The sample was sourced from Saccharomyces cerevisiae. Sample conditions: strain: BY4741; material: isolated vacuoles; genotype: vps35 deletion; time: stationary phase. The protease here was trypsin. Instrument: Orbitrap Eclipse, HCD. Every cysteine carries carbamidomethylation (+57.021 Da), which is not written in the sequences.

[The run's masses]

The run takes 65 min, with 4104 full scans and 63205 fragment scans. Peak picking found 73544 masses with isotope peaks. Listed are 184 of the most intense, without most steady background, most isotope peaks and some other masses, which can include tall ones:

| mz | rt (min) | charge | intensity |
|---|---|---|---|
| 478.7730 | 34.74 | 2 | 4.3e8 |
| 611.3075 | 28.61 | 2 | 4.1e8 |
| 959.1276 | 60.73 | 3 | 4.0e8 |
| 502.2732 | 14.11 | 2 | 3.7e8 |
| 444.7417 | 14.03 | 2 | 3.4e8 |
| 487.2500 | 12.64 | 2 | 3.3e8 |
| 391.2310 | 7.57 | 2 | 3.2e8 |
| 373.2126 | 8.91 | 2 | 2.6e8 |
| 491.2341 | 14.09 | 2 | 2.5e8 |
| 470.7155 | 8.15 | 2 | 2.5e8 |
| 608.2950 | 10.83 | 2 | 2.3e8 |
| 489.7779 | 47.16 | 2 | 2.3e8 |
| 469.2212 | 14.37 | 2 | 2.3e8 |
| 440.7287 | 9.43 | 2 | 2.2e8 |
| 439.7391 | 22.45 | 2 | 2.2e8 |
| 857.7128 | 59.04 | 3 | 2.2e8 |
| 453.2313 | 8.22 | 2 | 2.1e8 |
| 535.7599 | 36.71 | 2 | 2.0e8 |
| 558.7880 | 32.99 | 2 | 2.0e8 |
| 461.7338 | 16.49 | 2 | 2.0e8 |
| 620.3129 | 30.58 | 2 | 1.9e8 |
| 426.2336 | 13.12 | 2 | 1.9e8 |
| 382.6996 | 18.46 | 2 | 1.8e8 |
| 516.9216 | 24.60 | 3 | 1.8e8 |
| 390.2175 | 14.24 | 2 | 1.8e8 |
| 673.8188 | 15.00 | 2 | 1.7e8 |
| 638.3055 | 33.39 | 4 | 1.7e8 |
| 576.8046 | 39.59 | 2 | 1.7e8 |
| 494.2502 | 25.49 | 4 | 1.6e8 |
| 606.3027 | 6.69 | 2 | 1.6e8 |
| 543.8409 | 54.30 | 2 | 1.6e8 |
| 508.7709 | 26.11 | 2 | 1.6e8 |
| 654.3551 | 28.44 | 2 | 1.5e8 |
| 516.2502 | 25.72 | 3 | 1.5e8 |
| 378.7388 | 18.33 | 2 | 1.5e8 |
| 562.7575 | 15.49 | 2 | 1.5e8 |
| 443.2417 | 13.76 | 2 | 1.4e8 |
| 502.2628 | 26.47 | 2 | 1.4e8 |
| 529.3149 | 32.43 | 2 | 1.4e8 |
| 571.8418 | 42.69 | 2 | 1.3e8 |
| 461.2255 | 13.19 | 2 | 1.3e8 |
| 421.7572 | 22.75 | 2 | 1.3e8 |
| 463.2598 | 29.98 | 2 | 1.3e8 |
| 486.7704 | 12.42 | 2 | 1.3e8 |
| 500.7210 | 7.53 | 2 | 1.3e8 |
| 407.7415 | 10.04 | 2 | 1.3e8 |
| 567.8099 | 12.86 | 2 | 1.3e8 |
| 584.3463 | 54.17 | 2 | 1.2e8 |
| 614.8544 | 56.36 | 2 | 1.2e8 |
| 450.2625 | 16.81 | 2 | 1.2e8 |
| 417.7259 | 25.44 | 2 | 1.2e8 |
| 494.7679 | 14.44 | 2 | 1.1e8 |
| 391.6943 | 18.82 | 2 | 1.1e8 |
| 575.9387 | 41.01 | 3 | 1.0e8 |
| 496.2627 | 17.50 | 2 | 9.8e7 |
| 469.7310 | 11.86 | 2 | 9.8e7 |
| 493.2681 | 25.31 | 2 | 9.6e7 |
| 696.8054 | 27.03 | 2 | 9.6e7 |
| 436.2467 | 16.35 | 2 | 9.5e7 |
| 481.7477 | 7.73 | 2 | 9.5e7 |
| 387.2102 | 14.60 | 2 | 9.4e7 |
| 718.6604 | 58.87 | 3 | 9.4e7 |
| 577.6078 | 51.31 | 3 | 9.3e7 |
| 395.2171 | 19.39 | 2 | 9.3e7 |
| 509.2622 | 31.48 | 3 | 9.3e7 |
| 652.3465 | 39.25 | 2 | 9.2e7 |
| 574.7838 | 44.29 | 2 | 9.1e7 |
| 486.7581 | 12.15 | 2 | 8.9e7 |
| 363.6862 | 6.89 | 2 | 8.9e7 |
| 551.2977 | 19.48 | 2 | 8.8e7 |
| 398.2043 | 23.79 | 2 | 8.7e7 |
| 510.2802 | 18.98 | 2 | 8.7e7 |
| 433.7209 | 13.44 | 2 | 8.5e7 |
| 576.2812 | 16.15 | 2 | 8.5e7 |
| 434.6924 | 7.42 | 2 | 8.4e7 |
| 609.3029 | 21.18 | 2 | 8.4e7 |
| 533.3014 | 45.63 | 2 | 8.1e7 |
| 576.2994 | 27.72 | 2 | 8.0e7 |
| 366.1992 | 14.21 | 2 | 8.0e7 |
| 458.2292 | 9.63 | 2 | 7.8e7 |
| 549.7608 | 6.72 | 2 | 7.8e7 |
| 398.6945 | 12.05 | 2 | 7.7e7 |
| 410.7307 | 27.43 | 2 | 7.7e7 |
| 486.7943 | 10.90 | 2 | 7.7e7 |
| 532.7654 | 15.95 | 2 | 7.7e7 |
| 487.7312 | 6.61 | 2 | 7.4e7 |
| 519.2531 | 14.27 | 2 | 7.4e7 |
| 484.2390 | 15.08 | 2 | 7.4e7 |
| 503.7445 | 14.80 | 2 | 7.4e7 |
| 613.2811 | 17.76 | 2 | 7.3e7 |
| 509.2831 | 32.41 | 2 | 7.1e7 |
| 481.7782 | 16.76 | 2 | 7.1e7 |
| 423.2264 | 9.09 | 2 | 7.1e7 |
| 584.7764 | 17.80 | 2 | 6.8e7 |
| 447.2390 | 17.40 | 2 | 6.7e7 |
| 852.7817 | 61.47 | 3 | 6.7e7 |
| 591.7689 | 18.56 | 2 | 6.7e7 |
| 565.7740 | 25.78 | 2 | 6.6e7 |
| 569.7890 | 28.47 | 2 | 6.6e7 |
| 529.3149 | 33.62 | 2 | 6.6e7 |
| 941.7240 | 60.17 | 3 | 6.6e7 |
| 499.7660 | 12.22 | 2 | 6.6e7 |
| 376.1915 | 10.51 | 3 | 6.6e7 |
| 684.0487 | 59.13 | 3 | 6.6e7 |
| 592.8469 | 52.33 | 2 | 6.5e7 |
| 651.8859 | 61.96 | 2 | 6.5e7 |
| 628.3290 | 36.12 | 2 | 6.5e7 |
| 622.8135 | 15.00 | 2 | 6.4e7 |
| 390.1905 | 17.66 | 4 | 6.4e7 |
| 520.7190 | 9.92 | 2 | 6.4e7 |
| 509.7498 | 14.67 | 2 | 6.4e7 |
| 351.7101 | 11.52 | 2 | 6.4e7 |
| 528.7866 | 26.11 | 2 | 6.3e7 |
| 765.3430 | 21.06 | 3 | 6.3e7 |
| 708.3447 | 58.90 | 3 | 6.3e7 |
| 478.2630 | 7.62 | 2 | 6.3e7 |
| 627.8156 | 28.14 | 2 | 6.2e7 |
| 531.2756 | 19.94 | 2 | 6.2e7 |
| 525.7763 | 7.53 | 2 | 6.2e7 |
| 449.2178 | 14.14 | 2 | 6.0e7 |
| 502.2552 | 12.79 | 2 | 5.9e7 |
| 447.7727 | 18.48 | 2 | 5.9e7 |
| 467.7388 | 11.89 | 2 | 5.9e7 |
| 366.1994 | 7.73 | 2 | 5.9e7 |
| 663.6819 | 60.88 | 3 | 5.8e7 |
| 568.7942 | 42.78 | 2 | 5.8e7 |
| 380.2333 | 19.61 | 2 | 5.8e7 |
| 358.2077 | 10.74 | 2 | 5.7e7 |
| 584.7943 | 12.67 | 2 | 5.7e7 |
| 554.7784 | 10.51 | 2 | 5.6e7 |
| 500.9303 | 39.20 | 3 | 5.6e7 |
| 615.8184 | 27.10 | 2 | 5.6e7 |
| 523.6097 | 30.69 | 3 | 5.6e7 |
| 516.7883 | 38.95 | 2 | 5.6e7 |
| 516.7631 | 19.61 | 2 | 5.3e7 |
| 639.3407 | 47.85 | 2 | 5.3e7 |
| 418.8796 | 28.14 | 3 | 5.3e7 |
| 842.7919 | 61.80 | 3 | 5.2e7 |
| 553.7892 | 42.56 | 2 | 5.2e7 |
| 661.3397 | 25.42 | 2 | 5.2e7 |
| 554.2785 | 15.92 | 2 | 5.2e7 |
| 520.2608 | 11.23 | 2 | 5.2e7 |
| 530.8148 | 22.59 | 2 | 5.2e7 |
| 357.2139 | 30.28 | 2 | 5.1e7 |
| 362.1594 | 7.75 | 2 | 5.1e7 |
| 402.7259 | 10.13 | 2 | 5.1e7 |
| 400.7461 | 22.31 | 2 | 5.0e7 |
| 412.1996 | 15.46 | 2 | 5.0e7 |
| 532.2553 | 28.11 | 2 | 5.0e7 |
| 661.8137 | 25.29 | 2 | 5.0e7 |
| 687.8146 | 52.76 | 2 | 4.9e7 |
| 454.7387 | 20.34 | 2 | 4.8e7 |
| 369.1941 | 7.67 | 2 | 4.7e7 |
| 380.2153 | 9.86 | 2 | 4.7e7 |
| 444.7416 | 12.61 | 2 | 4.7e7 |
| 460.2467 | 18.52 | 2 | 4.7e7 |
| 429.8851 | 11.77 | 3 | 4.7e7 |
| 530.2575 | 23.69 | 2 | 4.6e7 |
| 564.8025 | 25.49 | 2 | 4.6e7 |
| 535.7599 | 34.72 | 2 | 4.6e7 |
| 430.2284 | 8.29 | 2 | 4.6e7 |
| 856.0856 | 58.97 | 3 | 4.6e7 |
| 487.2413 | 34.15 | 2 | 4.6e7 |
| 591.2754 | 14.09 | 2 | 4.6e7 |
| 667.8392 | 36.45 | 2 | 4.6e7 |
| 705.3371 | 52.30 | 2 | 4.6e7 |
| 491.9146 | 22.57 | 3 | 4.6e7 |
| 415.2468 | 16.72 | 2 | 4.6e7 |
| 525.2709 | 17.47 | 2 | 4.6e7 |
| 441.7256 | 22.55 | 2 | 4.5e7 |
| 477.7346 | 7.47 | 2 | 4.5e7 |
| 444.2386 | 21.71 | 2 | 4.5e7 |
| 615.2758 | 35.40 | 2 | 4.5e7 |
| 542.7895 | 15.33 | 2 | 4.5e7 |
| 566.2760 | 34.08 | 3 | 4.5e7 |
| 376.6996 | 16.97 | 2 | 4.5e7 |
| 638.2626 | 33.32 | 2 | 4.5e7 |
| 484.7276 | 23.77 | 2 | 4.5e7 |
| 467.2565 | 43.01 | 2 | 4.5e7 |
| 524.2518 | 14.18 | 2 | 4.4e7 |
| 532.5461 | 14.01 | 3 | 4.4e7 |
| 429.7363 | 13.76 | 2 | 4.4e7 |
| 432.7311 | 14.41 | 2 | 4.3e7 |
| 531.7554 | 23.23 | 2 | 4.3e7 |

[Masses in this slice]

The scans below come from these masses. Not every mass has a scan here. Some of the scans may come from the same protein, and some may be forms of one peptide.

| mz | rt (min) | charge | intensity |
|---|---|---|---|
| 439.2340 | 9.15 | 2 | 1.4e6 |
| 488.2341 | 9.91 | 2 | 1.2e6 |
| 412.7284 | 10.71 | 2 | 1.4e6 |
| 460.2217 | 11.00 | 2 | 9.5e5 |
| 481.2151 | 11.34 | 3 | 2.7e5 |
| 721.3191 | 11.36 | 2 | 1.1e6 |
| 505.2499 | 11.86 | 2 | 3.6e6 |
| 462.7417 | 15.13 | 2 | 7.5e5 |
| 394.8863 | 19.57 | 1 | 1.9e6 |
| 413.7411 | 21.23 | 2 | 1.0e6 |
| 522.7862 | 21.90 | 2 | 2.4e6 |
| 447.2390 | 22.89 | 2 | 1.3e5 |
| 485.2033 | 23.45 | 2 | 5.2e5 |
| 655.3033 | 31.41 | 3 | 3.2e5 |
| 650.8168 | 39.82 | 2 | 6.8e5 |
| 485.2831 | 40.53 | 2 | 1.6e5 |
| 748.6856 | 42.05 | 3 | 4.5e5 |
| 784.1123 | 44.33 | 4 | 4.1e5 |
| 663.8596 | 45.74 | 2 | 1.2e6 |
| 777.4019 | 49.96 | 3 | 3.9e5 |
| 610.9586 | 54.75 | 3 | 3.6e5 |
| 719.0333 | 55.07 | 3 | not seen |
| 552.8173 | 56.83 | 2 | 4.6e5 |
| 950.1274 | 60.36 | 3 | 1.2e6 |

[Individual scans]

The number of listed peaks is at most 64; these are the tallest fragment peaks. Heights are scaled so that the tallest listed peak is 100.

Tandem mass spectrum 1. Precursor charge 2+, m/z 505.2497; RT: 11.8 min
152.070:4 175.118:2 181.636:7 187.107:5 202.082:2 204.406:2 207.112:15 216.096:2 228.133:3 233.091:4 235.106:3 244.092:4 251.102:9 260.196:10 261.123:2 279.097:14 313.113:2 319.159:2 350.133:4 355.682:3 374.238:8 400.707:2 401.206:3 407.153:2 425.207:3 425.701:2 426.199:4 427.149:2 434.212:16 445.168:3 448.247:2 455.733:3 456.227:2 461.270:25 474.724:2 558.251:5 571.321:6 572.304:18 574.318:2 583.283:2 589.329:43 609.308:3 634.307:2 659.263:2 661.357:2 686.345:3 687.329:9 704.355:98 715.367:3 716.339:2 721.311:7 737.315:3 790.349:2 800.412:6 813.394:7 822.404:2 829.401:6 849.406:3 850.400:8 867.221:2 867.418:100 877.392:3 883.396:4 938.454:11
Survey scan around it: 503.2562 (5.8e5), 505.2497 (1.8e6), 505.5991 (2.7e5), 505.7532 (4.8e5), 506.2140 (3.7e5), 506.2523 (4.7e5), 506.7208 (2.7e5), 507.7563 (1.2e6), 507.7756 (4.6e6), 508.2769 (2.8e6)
Sequence: AAYDQSNLK - very strong, 99%
What each peak is: 202.082 [int SN] | 207.112 [int AY-28] | 216.096 [int QS] | 228.133 [int NL] | 235.106 [int AY] | 244.092 [int DQ] | 251.102 [int YD-28] | 260.196 [y(2)] | 279.097 [int YD] | 350.133 [int AYD] | 374.238 [y(3)] | 407.153 [int YDQ] | 425.207 [y(7)-18^2] | 425.701 [y(7)-17^2] | 434.212 [y(7)^2] | 445.168 [int DQSN] | 461.270 [y(4)] | 571.321 [y(5)-18] | 572.304 [y(5)-17] | 589.329 [y(5)] | 686.345 [y(6)-18] | 687.329 [y(6)-17] | 704.355 [y(6)] | 849.406 [y(7)-18] | 867.418 [y(7)] | 938.454 [y(8)]

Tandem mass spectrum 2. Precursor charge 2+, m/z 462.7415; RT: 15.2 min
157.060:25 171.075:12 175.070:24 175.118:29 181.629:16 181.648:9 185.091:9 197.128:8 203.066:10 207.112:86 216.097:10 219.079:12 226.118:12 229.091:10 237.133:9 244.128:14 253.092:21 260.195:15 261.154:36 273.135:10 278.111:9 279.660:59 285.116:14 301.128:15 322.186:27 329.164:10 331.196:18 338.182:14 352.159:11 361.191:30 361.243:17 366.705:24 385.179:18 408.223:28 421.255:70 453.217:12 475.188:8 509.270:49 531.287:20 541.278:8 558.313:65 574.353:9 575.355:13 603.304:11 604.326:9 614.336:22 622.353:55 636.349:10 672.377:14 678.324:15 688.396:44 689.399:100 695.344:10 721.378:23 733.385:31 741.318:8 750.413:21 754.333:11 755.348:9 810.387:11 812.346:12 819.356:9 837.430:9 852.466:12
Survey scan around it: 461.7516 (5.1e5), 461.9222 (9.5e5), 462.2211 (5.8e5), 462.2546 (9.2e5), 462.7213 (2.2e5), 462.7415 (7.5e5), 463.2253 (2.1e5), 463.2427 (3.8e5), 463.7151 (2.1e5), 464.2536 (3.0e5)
Sequence: SSQLTFNK - very strong, 99%
What each peak is: 157.060 [b(2)-18] | 175.070 [b(2)] | 244.128 [y(2)-17] | 261.154 [y(2)] | 285.116 [b(3)-18] | 366.705 [y(6)-18^2] | 408.223 [y(3)] | 509.270 [y(4)] | 622.353 [y(5)] | 733.385 [y(6)-17] | 750.413 [y(6)]

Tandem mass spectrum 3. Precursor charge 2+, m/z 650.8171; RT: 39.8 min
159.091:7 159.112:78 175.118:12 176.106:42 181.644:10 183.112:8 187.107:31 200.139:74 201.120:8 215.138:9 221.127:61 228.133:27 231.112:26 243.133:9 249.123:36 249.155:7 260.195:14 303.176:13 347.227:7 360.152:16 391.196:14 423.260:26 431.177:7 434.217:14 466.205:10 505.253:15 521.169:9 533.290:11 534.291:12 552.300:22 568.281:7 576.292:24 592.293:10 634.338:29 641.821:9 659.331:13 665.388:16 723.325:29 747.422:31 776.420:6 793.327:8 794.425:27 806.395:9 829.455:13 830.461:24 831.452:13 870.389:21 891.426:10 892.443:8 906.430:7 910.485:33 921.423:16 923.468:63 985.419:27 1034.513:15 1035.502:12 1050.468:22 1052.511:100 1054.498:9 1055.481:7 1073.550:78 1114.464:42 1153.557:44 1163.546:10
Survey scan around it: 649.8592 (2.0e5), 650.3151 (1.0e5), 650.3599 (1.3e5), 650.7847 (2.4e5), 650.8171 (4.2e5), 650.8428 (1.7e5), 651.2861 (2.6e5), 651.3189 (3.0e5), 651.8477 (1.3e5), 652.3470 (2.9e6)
Sequence: FTEEEIEYLK - very strong, 99%
What each peak is: 221.127 [a(2)] | 231.112 [b(2)-18] | 249.123 [b(2)] | 260.195 [y(2)] | 360.152 [b(3)-18] | 423.260 [y(3)] | 534.291 [y(4)-18] | 552.300 [y(4)] | 568.281 [y(9)-18^2] | 665.388 [y(5)] | 776.420 [y(6)-18] | 794.425 [y(6)] | 923.468 [y(7)] | 1052.511 [y(8)] | 1153.557 [y(9)]

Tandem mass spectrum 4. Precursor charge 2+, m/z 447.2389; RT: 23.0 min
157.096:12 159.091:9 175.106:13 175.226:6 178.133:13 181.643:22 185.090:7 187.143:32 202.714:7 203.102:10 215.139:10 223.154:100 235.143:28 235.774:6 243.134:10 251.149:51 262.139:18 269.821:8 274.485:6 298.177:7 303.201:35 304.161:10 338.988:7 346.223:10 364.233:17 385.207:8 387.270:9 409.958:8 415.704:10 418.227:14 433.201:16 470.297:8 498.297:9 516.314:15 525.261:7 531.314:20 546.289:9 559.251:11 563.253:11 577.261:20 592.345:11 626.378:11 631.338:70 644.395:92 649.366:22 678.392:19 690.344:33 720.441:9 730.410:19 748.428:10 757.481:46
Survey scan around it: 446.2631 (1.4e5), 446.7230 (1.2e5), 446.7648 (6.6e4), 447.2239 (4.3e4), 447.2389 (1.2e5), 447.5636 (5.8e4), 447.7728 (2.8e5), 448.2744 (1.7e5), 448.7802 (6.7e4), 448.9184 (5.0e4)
Sequence: YVDELVR - strong, 95%
What each peak is: 235.143 [a(2)] | 387.270 [y(3)] | 498.297 [y(4)-18] | 516.314 [y(4)] | 631.338 [y(5)] | 730.410 [y(6)]
Probably mixed in: HIIIDGVK [z=2] - 251.149 [b(2)] | 303.201 [y(3)] | 364.233 [b(3)] | 418.227 [y(4)] | 531.314 [y(5)] | 592.345 [b(5)] | 644.395 [y(6)] | 649.366 [b(6)] | 757.481 [y(7)]

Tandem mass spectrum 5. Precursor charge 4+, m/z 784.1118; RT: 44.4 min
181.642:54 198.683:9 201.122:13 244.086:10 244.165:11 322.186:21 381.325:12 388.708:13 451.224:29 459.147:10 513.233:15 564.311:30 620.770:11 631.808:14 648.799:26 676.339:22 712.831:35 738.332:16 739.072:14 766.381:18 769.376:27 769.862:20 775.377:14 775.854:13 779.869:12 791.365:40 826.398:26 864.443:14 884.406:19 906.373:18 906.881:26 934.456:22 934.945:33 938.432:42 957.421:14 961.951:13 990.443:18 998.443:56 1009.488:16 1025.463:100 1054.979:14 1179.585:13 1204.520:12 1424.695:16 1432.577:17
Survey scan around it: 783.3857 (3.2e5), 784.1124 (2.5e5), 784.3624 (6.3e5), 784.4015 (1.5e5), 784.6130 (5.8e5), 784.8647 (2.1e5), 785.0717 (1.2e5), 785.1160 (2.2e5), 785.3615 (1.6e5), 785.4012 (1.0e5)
Sequence: IAHELPNAYHDYLNDNDISFDGSHFTK - strong, 90%
What each peak is: 201.122 [int IS] | 322.186 [b(3)] | 451.224 [b(4)] | 459.147 [int NDND] | 513.233 [y(9)^2] | 564.311 [b(5)] | 676.339 [y(6)] | 712.831 [b(12)^2] | 769.376 [b(13)^2] | 791.365 [y(7)] | 826.398 [b(14)^2] | 938.432 [y(8)] | 998.443 [b(17)^2] | 1025.463 [y(9)] | 1054.979 [b(18)^2]

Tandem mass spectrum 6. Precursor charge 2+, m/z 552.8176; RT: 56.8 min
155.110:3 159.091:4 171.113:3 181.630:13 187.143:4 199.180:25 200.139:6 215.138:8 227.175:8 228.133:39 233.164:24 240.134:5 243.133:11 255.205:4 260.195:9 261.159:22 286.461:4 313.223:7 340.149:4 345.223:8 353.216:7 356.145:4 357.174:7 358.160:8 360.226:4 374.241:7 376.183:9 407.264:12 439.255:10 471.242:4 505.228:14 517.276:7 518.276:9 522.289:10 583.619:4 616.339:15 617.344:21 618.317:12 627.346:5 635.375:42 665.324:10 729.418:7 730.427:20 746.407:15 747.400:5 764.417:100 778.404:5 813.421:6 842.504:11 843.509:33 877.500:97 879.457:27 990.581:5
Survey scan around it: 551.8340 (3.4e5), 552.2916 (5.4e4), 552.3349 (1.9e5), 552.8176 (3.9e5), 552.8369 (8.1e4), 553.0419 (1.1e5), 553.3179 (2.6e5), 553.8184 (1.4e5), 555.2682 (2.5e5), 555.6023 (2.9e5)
Sequence: GGIIELDFIK - very strong, 99%
What each peak is: 171.113 [int GI] | 199.180 [int II-28] | 200.139 [a(3)] | 215.138 [int IE-28] | 227.175 [int II] | 228.133 [b(3)] | 233.164 [int FI-28] | 243.133 [int IE] | 260.195 [y(2)] | 261.159 [int FI] | 340.149 [int ELD-18] | 358.160 [int ELD] | 376.183 [int LDF] | 407.264 [y(3)] | 439.255 [y(7)^2] | 471.242 [int IELD] | 505.228 [int ELDF] | 522.289 [y(4)] | 635.375 [y(5)] | 746.407 [y(6)-18] | 764.417 [y(6)] | 877.500 [y(7)] | 990.581 [y(8)]

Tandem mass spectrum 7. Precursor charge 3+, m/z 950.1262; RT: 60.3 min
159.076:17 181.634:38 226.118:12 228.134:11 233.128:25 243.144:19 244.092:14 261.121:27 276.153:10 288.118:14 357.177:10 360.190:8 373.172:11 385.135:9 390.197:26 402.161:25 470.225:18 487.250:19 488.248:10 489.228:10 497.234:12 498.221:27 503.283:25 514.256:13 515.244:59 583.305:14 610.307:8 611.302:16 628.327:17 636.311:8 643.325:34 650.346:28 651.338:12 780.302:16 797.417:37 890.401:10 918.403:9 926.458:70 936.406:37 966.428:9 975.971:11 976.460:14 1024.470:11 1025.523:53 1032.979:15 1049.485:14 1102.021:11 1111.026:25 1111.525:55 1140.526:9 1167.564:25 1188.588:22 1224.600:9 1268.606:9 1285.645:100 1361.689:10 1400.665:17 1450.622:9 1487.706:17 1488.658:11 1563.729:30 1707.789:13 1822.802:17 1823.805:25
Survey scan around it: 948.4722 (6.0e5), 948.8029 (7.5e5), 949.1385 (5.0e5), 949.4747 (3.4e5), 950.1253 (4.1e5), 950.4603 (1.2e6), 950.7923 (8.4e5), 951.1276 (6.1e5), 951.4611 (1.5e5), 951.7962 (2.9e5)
Sequence: SAENLIGVNKN[Deamidated]GYSDPYVEFFLNEK - strong, 95%
What each peak is: 159.076 [b(2)] | 228.134 [int NL] | 233.128 [int PY-28] | 243.144 [int NK] | 244.092 [int EN] | 261.121 [int PY] | 276.153 [y(2)] | 288.118 [b(3)] | 357.177 [int ENL] | 360.190 [int PYV] | 373.172 [y(3)-17] | 385.135 [b(4)-17] | 390.197 [y(3)] | 402.161 [b(4)] | 487.250 [a(5)] | 497.234 [b(5)-18] | 498.221 [b(5)-17] | 503.283 [y(4)] | 515.244 [b(5)] | 611.302 [b(6)-17] | 628.327 [b(6)] | 643.325 [y(10)^2] | 650.346 [y(5)] | 797.417 [y(6)] | 926.458 [y(7)] | 1024.470 [y(17)-17^2] | 1025.523 [y(8)] | 1032.979 [y(17)^2] | 1102.021 [y(19)-18^2] | 1111.026 [y(19)^2] | 1111.525 [y(19)^2 isotope] | 1167.564 [y(20)^2] | 1188.588 [y(9)] | 1268.606 [y(10)-17] | 1285.645 [y(10)] | 1400.665 [y(11)] | 1487.706 [y(12)] | 1563.729 [b(15)] | 1707.789 [y(14)] | 1822.802 [y(15)] | 1823.805 [y(15) isotope]

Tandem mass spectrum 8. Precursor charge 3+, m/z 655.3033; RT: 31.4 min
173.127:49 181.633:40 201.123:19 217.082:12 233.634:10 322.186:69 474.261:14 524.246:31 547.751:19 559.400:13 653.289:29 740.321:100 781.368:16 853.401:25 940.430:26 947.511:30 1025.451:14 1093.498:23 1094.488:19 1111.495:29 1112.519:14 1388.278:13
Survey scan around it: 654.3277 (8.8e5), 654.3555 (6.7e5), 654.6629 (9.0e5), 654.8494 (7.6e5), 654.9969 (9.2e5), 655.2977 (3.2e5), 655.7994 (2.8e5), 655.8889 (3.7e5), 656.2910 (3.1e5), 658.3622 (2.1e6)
Sequence: SINSHLENESLSESDFR - strong, 90%
What each peak is: 173.127 [a(2)] | 201.123 [b(2)] | 217.082 [int ES] | 322.186 [y(2)] | 524.246 [y(4)] | 653.289 [y(5)] | 740.321 [y(6)] | 853.401 [y(7)] | 940.430 [y(8)] | 1093.498 [b(10)-18] | 1094.488 [b(10)-17] | 1111.495 [b(10)]

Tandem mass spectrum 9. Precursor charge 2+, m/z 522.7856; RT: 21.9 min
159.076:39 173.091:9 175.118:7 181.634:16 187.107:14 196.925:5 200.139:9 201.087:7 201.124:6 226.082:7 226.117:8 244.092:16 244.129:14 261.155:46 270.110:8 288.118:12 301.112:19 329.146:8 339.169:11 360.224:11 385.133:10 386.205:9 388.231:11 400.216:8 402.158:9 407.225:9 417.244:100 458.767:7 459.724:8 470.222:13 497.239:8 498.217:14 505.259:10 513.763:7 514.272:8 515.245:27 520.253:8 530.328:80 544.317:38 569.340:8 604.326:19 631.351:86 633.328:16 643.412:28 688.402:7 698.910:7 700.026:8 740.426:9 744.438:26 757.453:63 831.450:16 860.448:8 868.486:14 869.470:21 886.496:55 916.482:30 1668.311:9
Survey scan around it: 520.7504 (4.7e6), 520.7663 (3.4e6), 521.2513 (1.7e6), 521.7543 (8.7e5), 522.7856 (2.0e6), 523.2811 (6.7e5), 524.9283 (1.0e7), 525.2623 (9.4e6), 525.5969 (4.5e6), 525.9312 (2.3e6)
Relative to scan 7, this peptide measures about 1803.80 Da lighter. Shared peaks include that scan's b(2), b(3), b(4) and b(5).
Sequence: SAENLIGVNK - very strong, 99%
What each peak is: 159.076 [b(2)] | 173.091 [int AE-28] | 201.087 [int AE] | 226.082 [int EN-18] | 244.092 [int EN] | 244.129 [y(2)-17] | 261.155 [y(2)] | 270.110 [b(3)-18] | 288.118 [b(3)] | 360.224 [y(3)] | 385.133 [b(4)-17] | 400.216 [y(4)-17] | 402.158 [b(4)] | 417.244 [y(4)] | 498.217 [b(5)-17] | 514.272 [parent-17^2] | 515.245 [b(5)] | 530.328 [y(5)] | 643.412 [y(6)] | 740.426 [y(7)-17] | 757.453 [y(7)] | 868.486 [y(8)-18] | 869.470 [y(8)-17] | 886.496 [y(8)]

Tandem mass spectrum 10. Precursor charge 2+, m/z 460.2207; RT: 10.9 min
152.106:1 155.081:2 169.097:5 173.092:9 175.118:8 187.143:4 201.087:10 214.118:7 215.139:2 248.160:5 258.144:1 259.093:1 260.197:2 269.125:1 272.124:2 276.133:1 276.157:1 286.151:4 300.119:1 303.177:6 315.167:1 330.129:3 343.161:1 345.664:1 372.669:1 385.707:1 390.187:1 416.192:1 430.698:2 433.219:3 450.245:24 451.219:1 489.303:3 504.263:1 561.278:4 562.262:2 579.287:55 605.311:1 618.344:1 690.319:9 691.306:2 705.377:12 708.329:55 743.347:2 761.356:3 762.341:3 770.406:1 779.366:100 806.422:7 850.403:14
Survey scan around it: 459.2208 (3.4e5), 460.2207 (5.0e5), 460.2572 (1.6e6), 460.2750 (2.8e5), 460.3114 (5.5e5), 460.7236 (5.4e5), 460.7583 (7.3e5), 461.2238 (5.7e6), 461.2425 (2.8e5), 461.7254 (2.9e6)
Sequence: QDATDELK - strong, 90%
What each peak is: 260.197 [y(2)] | 451.219 [parent-18^2] | 504.263 [y(4)] | 605.311 [y(5)]
Probably mixed in: LTSETQLK [z=2] - 215.139 [b(2)] | 489.303 [y(4)] | 618.344 [y(5)] | 705.377 [y(6)] | 806.422 [y(7)]

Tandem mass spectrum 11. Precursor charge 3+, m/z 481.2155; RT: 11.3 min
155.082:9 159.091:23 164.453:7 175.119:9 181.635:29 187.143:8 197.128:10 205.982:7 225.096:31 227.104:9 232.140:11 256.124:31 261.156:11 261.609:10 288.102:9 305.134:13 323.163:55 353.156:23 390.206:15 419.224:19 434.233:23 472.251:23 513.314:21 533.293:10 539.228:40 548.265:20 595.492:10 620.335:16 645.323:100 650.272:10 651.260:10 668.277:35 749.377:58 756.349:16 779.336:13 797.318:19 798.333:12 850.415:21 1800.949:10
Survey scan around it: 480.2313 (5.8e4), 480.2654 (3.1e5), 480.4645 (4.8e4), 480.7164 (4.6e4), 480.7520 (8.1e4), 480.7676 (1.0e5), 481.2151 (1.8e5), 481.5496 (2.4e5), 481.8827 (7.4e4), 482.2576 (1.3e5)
Sequence: HSQWEEPEGTNK - very strong, 99%
What each peak is: 159.091 [imm W] | 225.096 [b(2)] | 227.104 [int EP] | 261.156 [y(2)] | 261.609 [b(4)-17^2] | 323.163 [y(6)^2] | 353.156 [b(3)] | 419.224 [y(4)] | 548.265 [y(5)] | 645.323 [y(6)] | 650.272 [b(5)-18] | 668.277 [b(5)] | 756.349 [y(7)-18] | 797.318 [b(6)]

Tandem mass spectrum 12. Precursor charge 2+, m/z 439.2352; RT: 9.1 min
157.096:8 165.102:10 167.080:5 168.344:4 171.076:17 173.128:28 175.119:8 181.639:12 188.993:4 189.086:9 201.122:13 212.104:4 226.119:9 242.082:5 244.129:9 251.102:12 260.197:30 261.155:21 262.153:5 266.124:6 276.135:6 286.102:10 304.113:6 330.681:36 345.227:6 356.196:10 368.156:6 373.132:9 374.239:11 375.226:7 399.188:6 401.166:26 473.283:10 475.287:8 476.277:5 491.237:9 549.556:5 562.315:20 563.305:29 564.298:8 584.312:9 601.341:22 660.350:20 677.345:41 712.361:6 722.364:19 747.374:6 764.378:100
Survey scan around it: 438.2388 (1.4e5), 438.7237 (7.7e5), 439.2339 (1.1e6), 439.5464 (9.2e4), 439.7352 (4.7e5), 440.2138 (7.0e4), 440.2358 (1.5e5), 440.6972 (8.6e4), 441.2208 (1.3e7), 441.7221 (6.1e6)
Sequence: ISDSTLNK - very strong, 99%
What each peak is: 173.128 [a(2)] | 201.122 [b(2)] | 244.129 [y(2)-17] | 261.155 [y(2)] | 286.102 [int DST-18] | 304.113 [int DST] | 374.239 [y(3)] | 475.287 [y(4)] | 562.315 [y(5)] | 677.345 [y(6)] | 764.378 [y(7)]

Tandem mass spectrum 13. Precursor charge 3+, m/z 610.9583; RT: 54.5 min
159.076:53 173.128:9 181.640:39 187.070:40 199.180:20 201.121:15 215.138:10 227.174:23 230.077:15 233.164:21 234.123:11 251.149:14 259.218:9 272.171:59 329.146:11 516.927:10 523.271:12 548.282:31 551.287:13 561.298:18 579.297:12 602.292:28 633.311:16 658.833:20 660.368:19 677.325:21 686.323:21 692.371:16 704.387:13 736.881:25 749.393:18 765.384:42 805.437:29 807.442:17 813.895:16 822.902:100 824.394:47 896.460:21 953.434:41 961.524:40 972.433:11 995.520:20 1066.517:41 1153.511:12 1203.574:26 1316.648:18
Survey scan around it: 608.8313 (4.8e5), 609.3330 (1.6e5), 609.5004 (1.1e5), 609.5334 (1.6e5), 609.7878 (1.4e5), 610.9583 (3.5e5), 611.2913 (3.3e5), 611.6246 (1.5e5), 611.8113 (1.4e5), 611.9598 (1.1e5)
Sequence: GEDGGVLHLEFEFEPR - very strong, 99%
What each peak is: 159.076 [a(2)] | 187.070 [b(2)] | 230.077 [int DGG] | 251.149 [int LH] | 272.171 [y(2)] | 329.146 [int DGGV] | 548.282 [y(4)] | 602.292 [y(9)^2] | 658.833 [y(10)^2] | 677.325 [y(5)] | 736.881 [y(12)^2] | 765.384 [y(13)^2] | 813.895 [y(14)-18^2] | 822.902 [y(14)^2] | 824.394 [y(6)] | 953.434 [y(7)] | 1066.517 [y(8)] | 1203.574 [y(9)] | 1316.648 [y(10)]

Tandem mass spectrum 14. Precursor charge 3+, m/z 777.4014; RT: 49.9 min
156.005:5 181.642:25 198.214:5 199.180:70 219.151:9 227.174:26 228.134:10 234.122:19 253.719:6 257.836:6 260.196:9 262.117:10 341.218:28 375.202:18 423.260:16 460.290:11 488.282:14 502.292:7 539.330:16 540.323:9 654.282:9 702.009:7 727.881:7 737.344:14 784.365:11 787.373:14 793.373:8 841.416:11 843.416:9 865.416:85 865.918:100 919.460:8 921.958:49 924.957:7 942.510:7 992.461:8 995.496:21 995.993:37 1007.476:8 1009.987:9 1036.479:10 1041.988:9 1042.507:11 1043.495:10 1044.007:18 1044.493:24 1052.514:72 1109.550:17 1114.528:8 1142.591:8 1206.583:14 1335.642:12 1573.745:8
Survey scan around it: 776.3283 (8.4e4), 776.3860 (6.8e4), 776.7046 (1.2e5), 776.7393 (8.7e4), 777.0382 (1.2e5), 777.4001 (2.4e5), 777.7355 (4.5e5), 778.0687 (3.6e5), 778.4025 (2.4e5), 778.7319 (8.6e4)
Sequence: LLNFIGVTHEHENFQQYLK - very strong, 99%
What each peak is: 199.180 [a(2)] | 227.174 [b(2)] | 228.134 [int LN] | 234.122 [int NF-28] | 260.196 [y(2)] | 262.117 [int NF] | 341.218 [b(3)] | 375.202 [int LNF] | 423.260 [y(3)] | 460.290 [a(4)] | 488.282 [b(4)] | 702.009 [y(17)^3] | 787.373 [y(12)^2] | 865.416 [y(14)^2] | 865.918 [y(14)^2 isotope] | 921.958 [y(15)^2] | 995.496 [y(16)^2] | 995.993 [y(16)^2 isotope] | 1043.495 [y(17)-18^2] | 1044.007 [y(17)-17^2] | 1052.514 [y(17)^2] | 1206.583 [y(9)] | 1335.642 [y(10)] | 1573.745 [y(12)]

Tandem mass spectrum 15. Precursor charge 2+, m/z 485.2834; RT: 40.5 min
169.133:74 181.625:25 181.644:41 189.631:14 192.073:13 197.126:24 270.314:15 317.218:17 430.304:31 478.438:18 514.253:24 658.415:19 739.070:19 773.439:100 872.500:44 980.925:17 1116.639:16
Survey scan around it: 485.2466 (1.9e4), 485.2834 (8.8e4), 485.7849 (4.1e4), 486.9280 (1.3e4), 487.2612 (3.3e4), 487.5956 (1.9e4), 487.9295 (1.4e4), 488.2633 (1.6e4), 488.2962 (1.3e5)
Sequence: PVDIDLGLK - very strong, 99%
What each peak is: 169.133 [a(2)] | 197.126 [b(2)] | 317.218 [y(3)] | 430.304 [y(4)] | 658.415 [y(6)] | 773.439 [y(7)] | 872.500 [y(8)]

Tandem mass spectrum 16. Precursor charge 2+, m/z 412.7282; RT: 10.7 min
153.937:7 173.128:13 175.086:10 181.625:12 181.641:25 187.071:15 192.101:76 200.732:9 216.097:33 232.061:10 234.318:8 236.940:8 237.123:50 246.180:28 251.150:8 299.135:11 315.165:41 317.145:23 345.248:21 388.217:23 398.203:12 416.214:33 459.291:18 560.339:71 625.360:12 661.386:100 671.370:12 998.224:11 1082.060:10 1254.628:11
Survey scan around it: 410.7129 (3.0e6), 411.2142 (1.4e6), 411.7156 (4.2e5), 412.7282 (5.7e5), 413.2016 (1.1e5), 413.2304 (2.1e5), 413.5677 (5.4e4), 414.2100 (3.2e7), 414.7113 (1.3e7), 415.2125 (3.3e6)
Sequence: YTTNVVK - very strong, 99%
What each peak is: 237.123 [a(2)] | 246.180 [y(2)] | 299.135 [int TTN-18] | 315.165 [int TNV] | 317.145 [int TTN] | 345.248 [y(3)] | 416.214 [int TTNV] | 459.291 [y(4)] | 560.339 [y(5)] | 661.386 [y(6)]

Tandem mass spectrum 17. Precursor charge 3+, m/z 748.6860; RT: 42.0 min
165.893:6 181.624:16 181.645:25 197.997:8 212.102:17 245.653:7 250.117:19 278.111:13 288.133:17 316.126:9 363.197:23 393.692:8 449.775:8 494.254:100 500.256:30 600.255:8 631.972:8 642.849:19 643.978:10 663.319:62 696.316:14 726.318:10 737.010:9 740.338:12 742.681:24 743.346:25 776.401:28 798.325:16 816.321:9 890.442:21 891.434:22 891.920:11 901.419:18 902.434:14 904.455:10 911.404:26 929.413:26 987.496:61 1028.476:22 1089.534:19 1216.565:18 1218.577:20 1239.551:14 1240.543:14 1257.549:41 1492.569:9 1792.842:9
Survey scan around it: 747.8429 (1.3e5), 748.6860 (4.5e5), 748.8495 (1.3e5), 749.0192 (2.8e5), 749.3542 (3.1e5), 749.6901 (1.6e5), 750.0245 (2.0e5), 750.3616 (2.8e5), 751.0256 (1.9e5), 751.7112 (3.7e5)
Sequence: EWFHDTLVNDPNIYHTSR - very strong, 99%
What each peak is: 212.102 [int PN] | 288.133 [a(2)] | 316.126 [b(2)] | 363.197 [y(3)] | 494.254 [y(8)^2] | 500.256 [y(4)] | 600.255 [b(4)] | 663.319 [y(5)] | 726.318 [b(12)-17^2] | 742.681 [parent-18^3] | 776.401 [y(6)] | 798.325 [b(6)-18] | 816.321 [b(6)] | 890.442 [y(7)] | 891.434 [y(15)^2] | 901.419 [a(7)] | 911.404 [b(7)-18] | 929.413 [b(7)] | 987.496 [y(8)] | 1028.476 [b(8)] | 1216.565 [y(10)] | 1239.551 [b(10)-18] | 1257.549 [b(10)]

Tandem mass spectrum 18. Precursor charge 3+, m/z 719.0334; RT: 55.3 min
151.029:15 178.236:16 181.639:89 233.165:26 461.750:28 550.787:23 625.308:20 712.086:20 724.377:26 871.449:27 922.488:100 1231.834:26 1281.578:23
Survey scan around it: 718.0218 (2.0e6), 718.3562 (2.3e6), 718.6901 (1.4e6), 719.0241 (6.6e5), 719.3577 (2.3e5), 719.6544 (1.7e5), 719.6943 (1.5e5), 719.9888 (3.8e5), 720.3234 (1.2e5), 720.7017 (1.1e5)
Sequence: ITMHAAVFTNFPDVTVTYK - weak, 60%
What each peak is: 461.750 [y(8)^2] | 625.308 [b(6)] | 724.377 [b(7)] | 871.449 [b(8)] | 922.488 [y(8)]

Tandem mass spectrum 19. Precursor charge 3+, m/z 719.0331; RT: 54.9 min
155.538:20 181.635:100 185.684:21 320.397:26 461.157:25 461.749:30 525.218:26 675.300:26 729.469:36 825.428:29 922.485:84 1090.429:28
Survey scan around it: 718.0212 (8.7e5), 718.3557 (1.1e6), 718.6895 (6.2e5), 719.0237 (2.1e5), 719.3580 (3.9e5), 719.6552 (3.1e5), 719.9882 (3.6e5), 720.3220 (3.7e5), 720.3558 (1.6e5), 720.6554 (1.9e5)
Sequence: ITMHAAVFTNFPDVTVTYK - weak, 60%
What each peak is: 461.749 [y(8)^2] | 825.428 [y(7)] | 922.485 [y(8)]

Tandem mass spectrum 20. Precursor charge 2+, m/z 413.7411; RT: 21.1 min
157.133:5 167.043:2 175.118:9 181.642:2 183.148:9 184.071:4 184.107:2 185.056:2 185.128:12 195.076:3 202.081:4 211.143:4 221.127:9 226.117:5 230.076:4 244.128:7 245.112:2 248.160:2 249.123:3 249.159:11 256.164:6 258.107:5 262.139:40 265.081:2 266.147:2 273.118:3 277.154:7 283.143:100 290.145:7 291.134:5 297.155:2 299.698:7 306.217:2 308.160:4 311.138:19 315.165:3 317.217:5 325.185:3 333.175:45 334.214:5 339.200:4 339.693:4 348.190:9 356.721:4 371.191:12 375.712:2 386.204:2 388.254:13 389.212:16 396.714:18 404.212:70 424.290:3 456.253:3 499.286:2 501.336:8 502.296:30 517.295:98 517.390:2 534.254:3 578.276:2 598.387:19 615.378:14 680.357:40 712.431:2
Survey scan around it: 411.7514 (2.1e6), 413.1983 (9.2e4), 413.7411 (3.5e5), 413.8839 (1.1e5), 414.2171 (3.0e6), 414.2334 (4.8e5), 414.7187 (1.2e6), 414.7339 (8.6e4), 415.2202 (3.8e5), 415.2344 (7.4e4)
Sequence: NPLLVDR - strong, 90%
What each peak is: 175.118 [y(1)] | 184.107 [a(2)] | 195.076 [b(2)-17] | 273.118 [y(2)-17] | 290.145 [y(2)] | 308.160 [b(3)-17] | 325.185 [b(3)] | 356.721 [y(6)^2] | 389.212 [y(3)] | 502.296 [y(4)] | 615.378 [y(5)] | 712.431 [y(6)]
Probably mixed in: FYIAADK [z=2] - 262.139 [y(2)] | 311.138 [b(2)] | 333.175 [y(3)] | 404.212 [y(4)] | 517.295 [y(5)] | 680.357 [y(6)]

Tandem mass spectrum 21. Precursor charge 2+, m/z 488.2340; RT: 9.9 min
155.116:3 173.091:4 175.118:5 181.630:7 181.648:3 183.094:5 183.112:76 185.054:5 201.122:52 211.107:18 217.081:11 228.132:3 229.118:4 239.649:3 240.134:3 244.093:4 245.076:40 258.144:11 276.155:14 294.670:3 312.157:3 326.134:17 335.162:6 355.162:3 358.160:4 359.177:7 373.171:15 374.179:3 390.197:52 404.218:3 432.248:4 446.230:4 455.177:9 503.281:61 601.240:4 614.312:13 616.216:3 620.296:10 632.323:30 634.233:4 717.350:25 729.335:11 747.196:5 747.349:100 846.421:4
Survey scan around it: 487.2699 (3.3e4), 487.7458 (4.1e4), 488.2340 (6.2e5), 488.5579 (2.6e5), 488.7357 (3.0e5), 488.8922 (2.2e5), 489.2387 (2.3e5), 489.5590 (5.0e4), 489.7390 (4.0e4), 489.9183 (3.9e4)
Sequence: EVDEINEK - very strong, 99%
What each peak is: 201.122 [a(2)] | 211.107 [b(2)-18] | 217.081 [int DE-28] | 228.132 [int IN] | 229.118 [b(2)] | 244.093 [int NE] | 245.076 [int DE] | 258.144 [y(2)-18] | 276.155 [y(2)] | 326.134 [b(3)-18] | 358.160 [int DEI] | 373.171 [y(3)-17] | 374.179 [y(6)^2] | 390.197 [y(3)] | 455.177 [b(4)-18] | 503.281 [y(4)] | 614.312 [y(5)-18] | 632.323 [y(5)] | 729.335 [y(6)-18] | 747.349 [y(6)] | 846.421 [y(7)]

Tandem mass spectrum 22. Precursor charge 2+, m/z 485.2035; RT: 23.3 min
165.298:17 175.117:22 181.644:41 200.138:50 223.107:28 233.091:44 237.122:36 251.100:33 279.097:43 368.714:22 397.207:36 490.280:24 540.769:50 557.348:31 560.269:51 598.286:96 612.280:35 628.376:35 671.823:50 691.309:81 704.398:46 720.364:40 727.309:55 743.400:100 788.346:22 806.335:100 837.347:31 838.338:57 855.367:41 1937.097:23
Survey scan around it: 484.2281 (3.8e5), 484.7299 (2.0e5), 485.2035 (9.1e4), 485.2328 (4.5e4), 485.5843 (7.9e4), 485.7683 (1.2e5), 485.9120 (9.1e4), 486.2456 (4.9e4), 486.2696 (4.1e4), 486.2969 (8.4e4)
Sequence: YDMYSYK - strong, 85%
What each peak is: 251.100 [a(2)] | 279.097 [b(2)] | 397.207 [y(3)] | 560.269 [y(4)] | 691.309 [y(5)] | 806.335 [y(6)]

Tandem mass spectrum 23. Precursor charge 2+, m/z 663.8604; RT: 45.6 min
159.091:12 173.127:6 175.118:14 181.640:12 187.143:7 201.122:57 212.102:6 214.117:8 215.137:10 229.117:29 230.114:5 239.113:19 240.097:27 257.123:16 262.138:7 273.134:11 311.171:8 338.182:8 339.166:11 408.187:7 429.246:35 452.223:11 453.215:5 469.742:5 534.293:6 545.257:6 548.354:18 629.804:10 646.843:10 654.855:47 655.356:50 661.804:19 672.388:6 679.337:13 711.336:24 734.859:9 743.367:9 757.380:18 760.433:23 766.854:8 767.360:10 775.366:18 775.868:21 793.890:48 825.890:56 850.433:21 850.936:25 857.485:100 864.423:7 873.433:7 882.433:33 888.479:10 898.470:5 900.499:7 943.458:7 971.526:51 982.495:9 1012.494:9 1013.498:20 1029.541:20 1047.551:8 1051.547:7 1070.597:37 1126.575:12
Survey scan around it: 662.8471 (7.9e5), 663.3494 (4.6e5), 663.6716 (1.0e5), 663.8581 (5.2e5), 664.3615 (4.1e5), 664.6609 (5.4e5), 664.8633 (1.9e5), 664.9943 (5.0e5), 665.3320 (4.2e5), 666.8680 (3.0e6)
Sequence: QQVNPPDFLLR - very strong, 99%
What each peak is: 175.118 [y(1)] | 212.102 [int NP] | 214.117 [int VN] | 239.113 [b(2)-18] | 240.097 [b(2)-17] | 257.123 [b(2)] | 311.171 [int VNP] | 338.182 [b(3)-18] | 339.166 [b(3)-17] | 429.246 [y(7)^2] | 452.223 [b(4)-18] | 548.354 [y(4)] | 654.855 [parent-18^2] | 655.356 [parent-18^2 isotope] | 760.433 [y(6)] | 857.485 [y(7)] | 971.526 [y(8)] | 1070.597 [y(9)]

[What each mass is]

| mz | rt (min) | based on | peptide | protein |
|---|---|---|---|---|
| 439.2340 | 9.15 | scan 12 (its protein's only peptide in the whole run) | ISDSTLNK | POG1 (rests on one peptide) |
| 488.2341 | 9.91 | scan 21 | EVDEINEK | TCB2 |
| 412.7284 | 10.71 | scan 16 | YTTNVVK | TCB2 |
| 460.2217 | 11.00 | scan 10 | QDATDELK | ESS1 |
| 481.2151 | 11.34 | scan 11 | HSQWEEPEGTNK | ESS1 |
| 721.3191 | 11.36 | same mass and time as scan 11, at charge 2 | HSQWEEPEGTNK | ESS1 |
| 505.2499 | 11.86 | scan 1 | AAYDQSNLK | SEC1 |
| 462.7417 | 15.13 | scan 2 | SSQLTFNK | NPT1 |
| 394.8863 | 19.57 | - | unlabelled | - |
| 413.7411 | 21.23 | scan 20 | NPLLVDR | SEC1 |
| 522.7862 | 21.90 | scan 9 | SAENLIGVNK | TCB2 |
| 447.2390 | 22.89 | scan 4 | YVDELVR | SNU71 |
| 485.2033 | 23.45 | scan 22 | YDMYSYK | TCB2 |
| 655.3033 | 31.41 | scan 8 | SINSHLENESLSESDFR | ENV11 |
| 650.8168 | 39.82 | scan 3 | FTEEEIEYLK | NPT1 |
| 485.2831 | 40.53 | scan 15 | PVDIDLGLK | TCB2 |
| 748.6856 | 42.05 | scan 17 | EWFHDTLVNDPNIYHTSR | SEC1 |
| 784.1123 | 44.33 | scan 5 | IAHELPNAYHDYLNDNDISFDGSHFTK | ENV11 |
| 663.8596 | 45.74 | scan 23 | QQVNPPDFLLR | SEC1 |
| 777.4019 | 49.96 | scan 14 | LLNFIGVTHEHENFQQYLK | SEC1 |
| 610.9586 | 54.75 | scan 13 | GEDGGVLHLEFEFEPR | TCB2 |
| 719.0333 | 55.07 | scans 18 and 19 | ITMHAAVFTNFPDVTVTYK (uncertain) | NPT1, if the peptide is right |
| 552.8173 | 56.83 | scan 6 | GGIIELDFIK | SEC1 |
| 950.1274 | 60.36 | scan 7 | SAENLIGVNKN[Deamidated]GYSDPYVEFFLNEK | TCB2 |

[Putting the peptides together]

- Scans 1, 6, 14, 17, 20 and 23: 6 peptides of Protein transport protein SEC1 (SEC1, P30619). These scans cover residues 336-342, 442-470, 495-512, 607-615 and 654-664 of its 724 residues.
- Scans 2 and 3: 2 peptides of Nicotinate phosphoribosyltransferase (NPT1, P39683). These scans cover residues 40-47 and 65-74 of its 429 residues. Scans 18 and 19 may belong here too.
- Scans 5 and 8: 2 peptides of Late endosome and vacuole interface protein 11 (ENV11, P53246). These scans cover residues 517-533 and 725-751 of its 860 residues.
- Scans 7, 9, 13, 15, 16, 21 and 22: 7 peptides of Tricalbin-2 (TCB2, P48231). These scans cover residues 633-641, 791-798, 833-839, 991-1015 and 1093-1115 of its 1178 residues.
- Scans 10 and 11: 2 peptides of Peptidyl-prolyl cis-trans isomerase ESS1 (ESS1, P22696). These scans cover residues 35-46 and 88-95 of its 170 residues.